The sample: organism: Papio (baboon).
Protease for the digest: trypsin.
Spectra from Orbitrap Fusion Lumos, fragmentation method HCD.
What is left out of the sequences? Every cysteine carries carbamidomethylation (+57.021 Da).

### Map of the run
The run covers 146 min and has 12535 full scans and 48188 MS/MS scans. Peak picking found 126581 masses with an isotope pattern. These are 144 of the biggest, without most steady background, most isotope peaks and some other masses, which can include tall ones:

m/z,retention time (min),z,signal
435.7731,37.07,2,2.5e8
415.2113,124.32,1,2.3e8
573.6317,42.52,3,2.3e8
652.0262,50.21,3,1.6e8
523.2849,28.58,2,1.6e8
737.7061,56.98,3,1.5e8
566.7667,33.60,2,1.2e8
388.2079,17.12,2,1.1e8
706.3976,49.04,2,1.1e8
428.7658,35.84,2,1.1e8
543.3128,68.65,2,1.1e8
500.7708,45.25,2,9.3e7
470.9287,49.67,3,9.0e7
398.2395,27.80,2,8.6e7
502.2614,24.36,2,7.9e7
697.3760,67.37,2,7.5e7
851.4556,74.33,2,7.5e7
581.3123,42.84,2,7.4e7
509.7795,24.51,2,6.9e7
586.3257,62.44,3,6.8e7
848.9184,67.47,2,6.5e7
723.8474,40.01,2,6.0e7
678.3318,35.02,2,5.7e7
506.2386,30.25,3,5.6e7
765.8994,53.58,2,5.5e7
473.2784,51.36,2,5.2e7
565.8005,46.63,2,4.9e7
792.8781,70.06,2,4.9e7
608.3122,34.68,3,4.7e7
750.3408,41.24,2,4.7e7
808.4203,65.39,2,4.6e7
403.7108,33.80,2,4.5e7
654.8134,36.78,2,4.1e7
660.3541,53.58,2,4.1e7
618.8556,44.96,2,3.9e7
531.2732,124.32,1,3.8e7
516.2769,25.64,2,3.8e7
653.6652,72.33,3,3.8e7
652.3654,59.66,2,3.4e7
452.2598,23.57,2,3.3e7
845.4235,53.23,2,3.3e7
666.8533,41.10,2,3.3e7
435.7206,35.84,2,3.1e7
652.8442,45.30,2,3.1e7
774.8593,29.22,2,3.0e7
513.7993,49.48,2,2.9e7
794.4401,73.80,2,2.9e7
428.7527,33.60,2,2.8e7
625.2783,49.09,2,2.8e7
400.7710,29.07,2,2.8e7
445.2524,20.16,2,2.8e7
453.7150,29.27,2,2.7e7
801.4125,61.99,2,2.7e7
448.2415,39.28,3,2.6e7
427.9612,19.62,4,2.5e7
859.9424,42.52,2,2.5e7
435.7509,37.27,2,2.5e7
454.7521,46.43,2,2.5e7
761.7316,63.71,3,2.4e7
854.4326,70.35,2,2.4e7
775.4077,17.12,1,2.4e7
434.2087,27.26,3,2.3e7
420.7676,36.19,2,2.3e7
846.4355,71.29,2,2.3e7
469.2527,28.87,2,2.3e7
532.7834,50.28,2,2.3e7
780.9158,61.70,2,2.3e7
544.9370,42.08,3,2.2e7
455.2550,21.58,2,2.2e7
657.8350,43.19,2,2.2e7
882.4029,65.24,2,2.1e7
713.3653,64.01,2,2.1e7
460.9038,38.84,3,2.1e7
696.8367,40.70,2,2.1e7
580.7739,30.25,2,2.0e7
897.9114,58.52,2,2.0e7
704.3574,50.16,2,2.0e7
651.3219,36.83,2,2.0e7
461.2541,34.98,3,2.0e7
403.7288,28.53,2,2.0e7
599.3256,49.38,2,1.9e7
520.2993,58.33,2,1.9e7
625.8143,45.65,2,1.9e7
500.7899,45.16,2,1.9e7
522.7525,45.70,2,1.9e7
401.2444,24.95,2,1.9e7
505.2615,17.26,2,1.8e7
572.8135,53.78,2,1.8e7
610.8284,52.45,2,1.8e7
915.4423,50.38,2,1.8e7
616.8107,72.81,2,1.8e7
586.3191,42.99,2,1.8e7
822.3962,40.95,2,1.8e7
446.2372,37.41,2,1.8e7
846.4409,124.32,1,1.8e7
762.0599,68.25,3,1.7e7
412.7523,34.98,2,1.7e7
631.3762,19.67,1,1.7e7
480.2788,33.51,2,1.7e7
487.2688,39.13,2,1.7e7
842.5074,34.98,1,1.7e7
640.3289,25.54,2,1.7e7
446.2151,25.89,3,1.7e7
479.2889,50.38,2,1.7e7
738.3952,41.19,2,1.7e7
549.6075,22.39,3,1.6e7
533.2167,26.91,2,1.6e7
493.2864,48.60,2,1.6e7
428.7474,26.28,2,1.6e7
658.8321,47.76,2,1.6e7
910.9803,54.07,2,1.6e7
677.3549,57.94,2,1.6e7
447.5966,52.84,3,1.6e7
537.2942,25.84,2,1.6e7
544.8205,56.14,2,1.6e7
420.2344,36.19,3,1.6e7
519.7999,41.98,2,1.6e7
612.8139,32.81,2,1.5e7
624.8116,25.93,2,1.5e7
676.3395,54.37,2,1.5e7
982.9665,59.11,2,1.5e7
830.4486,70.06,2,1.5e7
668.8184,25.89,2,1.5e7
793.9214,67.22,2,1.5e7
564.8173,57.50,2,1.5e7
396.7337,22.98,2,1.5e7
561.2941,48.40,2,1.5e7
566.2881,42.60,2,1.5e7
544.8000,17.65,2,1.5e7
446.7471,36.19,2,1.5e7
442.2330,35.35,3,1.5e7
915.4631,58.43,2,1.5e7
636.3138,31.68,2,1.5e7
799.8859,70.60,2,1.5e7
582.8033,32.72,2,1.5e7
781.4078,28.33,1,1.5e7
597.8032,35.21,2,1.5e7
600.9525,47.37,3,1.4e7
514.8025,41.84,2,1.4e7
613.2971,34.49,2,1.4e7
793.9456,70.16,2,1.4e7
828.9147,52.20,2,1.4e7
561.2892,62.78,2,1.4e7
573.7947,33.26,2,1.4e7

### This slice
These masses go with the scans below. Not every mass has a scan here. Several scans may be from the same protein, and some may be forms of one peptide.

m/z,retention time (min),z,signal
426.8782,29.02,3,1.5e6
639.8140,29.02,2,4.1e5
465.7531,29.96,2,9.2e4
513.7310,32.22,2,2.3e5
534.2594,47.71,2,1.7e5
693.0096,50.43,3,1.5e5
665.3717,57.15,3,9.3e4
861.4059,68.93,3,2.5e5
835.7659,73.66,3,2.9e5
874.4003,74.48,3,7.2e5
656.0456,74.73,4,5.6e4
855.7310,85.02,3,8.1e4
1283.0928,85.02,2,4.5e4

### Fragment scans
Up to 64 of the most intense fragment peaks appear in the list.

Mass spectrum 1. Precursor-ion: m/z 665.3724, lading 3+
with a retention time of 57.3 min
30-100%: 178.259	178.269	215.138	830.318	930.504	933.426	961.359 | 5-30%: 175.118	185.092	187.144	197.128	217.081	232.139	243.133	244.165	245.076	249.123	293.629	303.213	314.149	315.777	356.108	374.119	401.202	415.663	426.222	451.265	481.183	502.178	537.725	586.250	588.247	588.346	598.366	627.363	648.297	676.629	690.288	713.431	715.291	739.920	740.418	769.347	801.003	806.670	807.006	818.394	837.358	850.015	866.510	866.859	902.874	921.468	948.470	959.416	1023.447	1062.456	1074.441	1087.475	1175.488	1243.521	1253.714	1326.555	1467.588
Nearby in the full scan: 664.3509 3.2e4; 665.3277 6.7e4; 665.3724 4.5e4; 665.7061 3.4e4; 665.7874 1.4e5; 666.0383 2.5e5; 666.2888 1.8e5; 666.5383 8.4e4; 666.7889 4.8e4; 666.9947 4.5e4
Top candidate: IAPSFPQPLDSKPLLSQR, 60%
Protein: Leucine rich repeat containing 7 (LRRC7, A0A096N713, Papio anubis), if the peptide is right
Assignments:
175.118 y1
598.366 y5-H2O
627.363 y11²⁺
713.431 y6
739.920 y13²⁺
740.418 y13²⁺ M+1
1253.714 y11
Further peaks fit a co-eluting peptide: LEDEEQLAHQYETIMDECGHGR, charge 4, m/z 665.79; its peaks: y2 232.139, b2 243.133, y4 426.222, y5 586.250, y6 715.291, y7 830.318, y8 961.359, y9 1074.441, y10 1175.488, y12 1467.588

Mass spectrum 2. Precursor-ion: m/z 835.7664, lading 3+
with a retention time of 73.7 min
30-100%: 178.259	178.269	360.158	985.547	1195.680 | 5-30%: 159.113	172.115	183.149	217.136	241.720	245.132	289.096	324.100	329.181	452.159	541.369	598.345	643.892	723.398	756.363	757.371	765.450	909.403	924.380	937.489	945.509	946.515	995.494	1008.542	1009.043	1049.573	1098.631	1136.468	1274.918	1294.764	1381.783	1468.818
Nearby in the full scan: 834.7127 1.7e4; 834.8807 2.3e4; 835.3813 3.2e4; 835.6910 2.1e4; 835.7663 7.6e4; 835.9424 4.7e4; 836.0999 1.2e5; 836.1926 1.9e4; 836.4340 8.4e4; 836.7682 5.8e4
Top candidate: MLDLYCQISSVPIGYSHPALLK, 99%
Protein: 4-aminobutyrate aminotransferase, mitochondrial (ABAT, A0A2I3N2G8, Papio anubis)
Assignments:
217.136 a2
245.132 b2
289.096 internal CQ
324.100 internal YC
329.181 internal QIS
360.158 b3
452.159 internal YCQ
541.369 y5
598.345 y11²⁺
985.547 y9
1098.631 y10
1195.680 y11
1294.764 y12
1381.783 y13
1468.818 y14

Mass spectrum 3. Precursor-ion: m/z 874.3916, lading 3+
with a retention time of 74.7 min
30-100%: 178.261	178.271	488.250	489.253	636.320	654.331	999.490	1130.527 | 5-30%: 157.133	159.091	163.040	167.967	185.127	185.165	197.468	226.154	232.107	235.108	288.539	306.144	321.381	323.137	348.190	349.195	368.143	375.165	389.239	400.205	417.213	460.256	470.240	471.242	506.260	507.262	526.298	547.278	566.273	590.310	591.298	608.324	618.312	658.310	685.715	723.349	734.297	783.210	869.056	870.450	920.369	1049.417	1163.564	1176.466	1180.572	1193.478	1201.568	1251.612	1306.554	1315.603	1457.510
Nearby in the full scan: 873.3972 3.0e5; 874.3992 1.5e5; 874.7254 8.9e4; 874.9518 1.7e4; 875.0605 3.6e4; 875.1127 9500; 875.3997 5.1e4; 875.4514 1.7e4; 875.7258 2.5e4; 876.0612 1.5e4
Top candidate: KPDYDDWESGLNAMECALHLEK, 99%
Protein: Ferritin (FTH1, A0A096MPD7, Papio anubis)
Assignments:
159.091 imm. W
226.154 b2
389.239 y3
526.298 y4
658.310 y11²⁺
734.297 b6
870.450 y7
920.369 b7
999.490 y8
1049.417 b8
1130.527 y9
1193.478 b10
1201.568 y10
1306.554 b11
1315.603 y11

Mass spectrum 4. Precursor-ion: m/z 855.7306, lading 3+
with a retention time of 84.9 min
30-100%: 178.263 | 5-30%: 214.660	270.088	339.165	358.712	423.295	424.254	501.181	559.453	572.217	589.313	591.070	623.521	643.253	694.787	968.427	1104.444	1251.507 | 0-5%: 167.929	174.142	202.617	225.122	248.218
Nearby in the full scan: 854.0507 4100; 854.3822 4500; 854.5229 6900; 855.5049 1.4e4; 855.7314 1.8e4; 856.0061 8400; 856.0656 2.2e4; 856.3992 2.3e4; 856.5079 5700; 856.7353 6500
Top candidate: (-17.03)-QLNIIQNAEAVHFFCNYEESR, 90%
Protein: 4-aminobutyrate aminotransferase, mitochondrial (ABAT, A0A2I3N2G8, Papio anubis)
Assignments:
225.122 b2
339.165 b3
694.787 y10²⁺
1104.444 y8
1251.507 y9

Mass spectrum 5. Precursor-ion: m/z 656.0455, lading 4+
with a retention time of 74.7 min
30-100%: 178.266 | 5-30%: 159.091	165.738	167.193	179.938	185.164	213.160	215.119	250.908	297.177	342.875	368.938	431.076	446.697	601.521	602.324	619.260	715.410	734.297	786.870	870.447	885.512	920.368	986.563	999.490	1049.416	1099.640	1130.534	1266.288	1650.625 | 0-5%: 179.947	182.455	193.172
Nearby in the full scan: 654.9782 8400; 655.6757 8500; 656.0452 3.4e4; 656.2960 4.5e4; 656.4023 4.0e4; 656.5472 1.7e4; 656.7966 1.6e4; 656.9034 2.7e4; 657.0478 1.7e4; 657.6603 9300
The same neutral mass as scan 3, at another charge and at about the same time. Recurring here: scan 3's b6, b7, b8, y7, y8 and y9.
Top candidate: KPDYDDWESGLNAMECALHLEK, 90%
Protein: Ferritin (FTH1, A0A096MPD7, Papio anubis)
Assignments:
159.091 imm. W
734.297 b6
786.870 y14²⁺
870.447 y7
920.368 b7
999.490 y8
1049.416 b8
1130.534 y9
Further peaks fit a co-eluting peptide: VLLTGLLDLQAR, charge 2, m/z 656.40; its peaks: b2 213.160, y5 602.324, y6 715.410, y8 885.512, y9 986.563, y10 1099.640

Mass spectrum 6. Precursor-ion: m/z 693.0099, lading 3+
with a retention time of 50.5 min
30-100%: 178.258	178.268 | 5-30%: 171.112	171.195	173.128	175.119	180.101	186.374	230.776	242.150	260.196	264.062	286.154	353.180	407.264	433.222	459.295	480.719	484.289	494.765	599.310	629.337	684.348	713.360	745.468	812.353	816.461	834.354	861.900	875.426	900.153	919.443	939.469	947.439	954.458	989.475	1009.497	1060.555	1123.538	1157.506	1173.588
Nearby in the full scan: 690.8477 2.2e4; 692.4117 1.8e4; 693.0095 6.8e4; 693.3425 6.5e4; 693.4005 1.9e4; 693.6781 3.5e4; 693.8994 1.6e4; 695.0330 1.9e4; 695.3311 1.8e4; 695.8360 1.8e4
Top candidate: VAAIDVTHLEEADGGPEPTR, 90%
Protein: calcium/calmodulin-dependent protein kinase (CAMKK1, A0A2I3MXN9, Papio anubis)
Assignments:
171.112 b2
175.119 y1
242.150 b3
599.310 y5
713.360 y7
861.900 y16²⁺
989.475 y19²⁺
1157.506 y11

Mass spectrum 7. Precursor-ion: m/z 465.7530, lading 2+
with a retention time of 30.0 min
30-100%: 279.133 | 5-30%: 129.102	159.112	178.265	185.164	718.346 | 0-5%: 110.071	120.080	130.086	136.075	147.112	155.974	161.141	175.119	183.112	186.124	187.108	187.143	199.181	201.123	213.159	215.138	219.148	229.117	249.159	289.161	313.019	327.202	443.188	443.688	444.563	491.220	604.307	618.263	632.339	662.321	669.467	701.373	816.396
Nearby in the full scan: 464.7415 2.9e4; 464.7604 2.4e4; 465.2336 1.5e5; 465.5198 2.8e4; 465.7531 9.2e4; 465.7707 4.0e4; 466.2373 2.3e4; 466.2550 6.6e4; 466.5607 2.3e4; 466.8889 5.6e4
Top candidate: VLNLSDNR, 98%
Protein: Leucine rich repeat containing 7 (LRRC7, A0A096N713, Papio anubis)
Assignments:
175.119 y1
185.164 a2
213.159 b2
289.161 y2
327.202 b3
491.220 y4
604.307 y5
718.346 y6

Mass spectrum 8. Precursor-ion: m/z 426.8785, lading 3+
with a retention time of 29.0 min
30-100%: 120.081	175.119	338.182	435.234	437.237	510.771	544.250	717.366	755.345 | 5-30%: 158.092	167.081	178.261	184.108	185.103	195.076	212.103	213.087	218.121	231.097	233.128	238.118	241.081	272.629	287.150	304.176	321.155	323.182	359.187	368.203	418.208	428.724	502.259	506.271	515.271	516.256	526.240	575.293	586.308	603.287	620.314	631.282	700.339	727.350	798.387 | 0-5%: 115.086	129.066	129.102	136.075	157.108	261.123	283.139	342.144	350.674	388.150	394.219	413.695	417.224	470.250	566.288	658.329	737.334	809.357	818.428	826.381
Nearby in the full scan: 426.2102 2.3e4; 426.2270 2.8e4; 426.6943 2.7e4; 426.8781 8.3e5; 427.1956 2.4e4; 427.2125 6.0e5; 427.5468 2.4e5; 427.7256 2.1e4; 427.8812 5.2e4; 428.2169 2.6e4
Top candidate: EEFRPNAPYR, 99%
Protein: 4-aminobutyrate aminotransferase, mitochondrial (ABAT, A0A2I3N2G8, Papio anubis)
Assignments:
120.081 imm. F
136.075 imm. Y
157.108 y1-H2O
158.092 y1-NH3
175.119 y1
184.108 internal PN-CO
212.103 internal PN
218.121 y3²⁺
231.097 a2
233.128 internal PY-CO
241.081 b2-H2O
261.123 internal PY
272.629 b4-H2O²⁺
283.139 internal PNA
304.176 internal FR
321.155 y2-NH3
338.182 y2
350.674 y6-NH3²⁺
359.187 y6²⁺
368.203 internal RPN
388.150 b3-H2O
413.695 b7-H2O²⁺
417.224 y3-H2O
418.208 y3-NH3
428.724 y7-NH3²⁺
435.234 y3
437.237 y7²⁺
502.259 y8-NH3²⁺
506.271 y4
510.771 y8²⁺
515.271 internal FRPN
544.250 b4-H2O
566.288 y9-H2O²⁺
575.293 y9²⁺
603.287 y5-NH3
620.314 y5
700.339 y6-NH3
717.366 y6
755.345 b6-H2O
826.381 b7-H2O

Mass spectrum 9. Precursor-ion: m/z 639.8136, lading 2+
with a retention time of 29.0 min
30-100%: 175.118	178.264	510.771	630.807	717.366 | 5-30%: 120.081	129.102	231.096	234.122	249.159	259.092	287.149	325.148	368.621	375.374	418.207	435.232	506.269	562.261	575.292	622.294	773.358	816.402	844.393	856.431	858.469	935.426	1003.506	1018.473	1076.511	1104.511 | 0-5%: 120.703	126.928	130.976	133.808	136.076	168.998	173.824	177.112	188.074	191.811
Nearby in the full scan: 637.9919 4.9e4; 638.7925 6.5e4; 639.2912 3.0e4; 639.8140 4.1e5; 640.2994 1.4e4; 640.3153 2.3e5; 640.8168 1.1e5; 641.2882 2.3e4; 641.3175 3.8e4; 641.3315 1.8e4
Same neutral mass as scan 8, in a different charge state and at about the same time. The peaks in common include that scan's y1, y3, y4, y6, y8²⁺ and y9²⁺.
Top candidate: EEFRPNAPYR, 99%
Protein: 4-aminobutyrate aminotransferase, mitochondrial (ABAT, A0A2I3N2G8, Papio anubis)
Assignments:
120.081 imm. F
136.076 imm. Y
175.118 y1
231.096 a2
259.092 b2
418.207 y3-NH3
435.232 y3
506.269 y4
510.771 y8²⁺
562.261 b4
575.292 y9²⁺
630.807 precursor-H2O²⁺
717.366 y6
773.358 b6
816.402 a7
844.393 b7
1003.506 y8-NH3
1076.511 a9
1104.511 b9

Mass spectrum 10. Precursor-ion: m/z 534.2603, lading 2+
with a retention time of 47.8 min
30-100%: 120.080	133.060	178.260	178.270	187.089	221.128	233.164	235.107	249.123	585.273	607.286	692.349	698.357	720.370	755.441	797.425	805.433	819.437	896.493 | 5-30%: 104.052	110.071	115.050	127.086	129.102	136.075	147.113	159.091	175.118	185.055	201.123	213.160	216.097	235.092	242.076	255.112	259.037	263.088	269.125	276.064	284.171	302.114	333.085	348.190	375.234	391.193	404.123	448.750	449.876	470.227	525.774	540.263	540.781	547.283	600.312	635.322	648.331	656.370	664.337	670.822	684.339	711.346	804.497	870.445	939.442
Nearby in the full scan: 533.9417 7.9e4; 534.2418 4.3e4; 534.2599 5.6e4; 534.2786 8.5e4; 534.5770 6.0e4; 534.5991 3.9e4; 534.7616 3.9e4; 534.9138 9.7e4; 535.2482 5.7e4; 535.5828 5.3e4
Top candidate: MMIGGFFHK, 90%
Protein: 4-aminobutyrate aminotransferase, mitochondrial (ABAT, A0A2I3N2G8, Papio anubis)
Assignments:
104.052 imm. M
110.071 imm. H
120.080 imm. F
129.102 y1-H2O
147.113 y1
235.092 a2
263.088 b2
284.171 y2
692.349 y6
805.433 y7

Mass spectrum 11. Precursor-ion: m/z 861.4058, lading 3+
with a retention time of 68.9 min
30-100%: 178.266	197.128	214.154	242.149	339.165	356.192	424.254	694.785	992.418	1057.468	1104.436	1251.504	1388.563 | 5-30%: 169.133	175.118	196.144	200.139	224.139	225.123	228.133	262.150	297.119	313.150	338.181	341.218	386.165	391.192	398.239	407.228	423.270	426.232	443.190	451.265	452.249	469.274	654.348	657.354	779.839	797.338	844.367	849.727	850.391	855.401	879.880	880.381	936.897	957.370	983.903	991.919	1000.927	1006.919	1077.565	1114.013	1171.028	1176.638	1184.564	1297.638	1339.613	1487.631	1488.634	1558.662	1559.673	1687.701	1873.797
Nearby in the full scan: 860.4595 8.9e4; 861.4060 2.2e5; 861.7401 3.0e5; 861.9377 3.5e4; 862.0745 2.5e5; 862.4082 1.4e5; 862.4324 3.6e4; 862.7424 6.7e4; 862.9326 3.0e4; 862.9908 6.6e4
Against scan 4, this peptide measures about 17.03 Da heavier. The peaks in common include scan 4's y8, y9 and y10²⁺. Moved by the same mass: that scan's b2 to 242.149, b3 to 356.192.
Top candidate: QLNIIQNAEAVHFFCNYEESR, 99%
Protein: 4-aminobutyrate aminotransferase, mitochondrial (ABAT, A0A2I3N2G8, Papio anubis)
Assignments:
175.118 y1
200.139 internal LN-CO
214.154 a2
224.139 b2-H2O
225.123 b2-NH3
228.133 internal LN
242.149 b2
262.150 y2
338.181 b3-H2O
339.165 b3-NH3
341.218 internal LNI
356.192 b3
386.165 internal NAEA
391.192 y3
451.265 b4-H2O
452.249 b4-NH3
469.274 b4
657.354 b12-H2O²⁺
694.785 y10²⁺
779.839 y12²⁺
797.338 y6
844.367 y13²⁺
855.401 precursor-H2O³⁺
879.880 y14²⁺
880.381 y14²⁺ M+1
936.897 y15²⁺
957.370 y7
991.919 y16-H2O²⁺
992.418 y16-NH3²⁺
1000.927 y16²⁺
1057.468 y17²⁺
1077.565 b10-H2O
1104.436 y8
1114.013 y18²⁺
1171.028 y19²⁺
1176.638 b11-H2O
1251.504 y9
1388.563 y10
1487.631 y11
1488.634 y11 M+1
1558.662 y12
1559.673 y12 M+1
1687.701 y13

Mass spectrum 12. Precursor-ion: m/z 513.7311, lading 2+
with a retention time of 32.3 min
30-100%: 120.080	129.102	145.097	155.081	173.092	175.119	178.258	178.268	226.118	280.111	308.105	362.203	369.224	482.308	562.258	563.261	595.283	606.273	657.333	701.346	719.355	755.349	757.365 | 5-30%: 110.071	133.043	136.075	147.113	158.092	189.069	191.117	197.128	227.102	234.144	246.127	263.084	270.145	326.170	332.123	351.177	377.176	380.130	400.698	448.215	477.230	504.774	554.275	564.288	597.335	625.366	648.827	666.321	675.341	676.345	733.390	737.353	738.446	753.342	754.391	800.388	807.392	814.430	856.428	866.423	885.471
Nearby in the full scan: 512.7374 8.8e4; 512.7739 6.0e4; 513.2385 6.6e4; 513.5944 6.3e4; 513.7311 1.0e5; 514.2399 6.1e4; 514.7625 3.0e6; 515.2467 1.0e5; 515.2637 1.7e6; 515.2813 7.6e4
Top candidate: CFLEDGASK, 99%
Protein: Neuronal growth regulator 1 (NEGR1, A0A2I3LW92, Papio anubis)
Assignments:
120.080 imm. F
129.102 y1-H2O
133.043 a1
147.113 y1
173.092 y4-NH3²⁺
234.144 y2
280.111 a2
308.105 b2
351.177 y7-H2O²⁺
362.203 y4
477.230 y5
606.273 y6
701.346 y7-H2O
719.355 y7
866.423 y8

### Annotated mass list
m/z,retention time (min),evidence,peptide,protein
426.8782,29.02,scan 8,EEFRPNAPYR,ABAT
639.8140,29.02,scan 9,EEFRPNAPYR,ABAT
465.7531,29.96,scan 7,VLNLSDNR,LRRC7
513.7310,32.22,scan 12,CFLEDGASK,NEGR1
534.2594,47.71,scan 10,MMIGGFFHK,ABAT
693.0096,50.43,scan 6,VAAIDVTHLEEADGGPEPTR,CAMKK1
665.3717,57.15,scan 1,IAPSFPQPLDSKPLLSQR (uncertain),"LRRC7, if the peptide is right"
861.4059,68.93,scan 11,QLNIIQNAEAVHFFCNYEESR,ABAT
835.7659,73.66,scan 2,MLDLYCQISSVPIGYSHPALLK,ABAT
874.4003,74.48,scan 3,KPDYDDWESGLNAMECALHLEK,FTH1
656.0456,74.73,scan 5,KPDYDDWESGLNAMECALHLEK,FTH1
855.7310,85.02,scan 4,(-17.03)-QLNIIQNAEAVHFFCNYEESR,ABAT
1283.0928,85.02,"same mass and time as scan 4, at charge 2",(-17.03)-QLNIIQNAEAVHFFCNYEESR,ABAT

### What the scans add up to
- Scans 2, 4, 8, 9, 10 and 11: 4 peptides of 4-aminobutyrate aminotransferase, mitochondrial (ABAT, A0A2I3N2G8, Papio anubis). These scans cover residues 61-81, 93-114 and 359-377 of its 516 residues.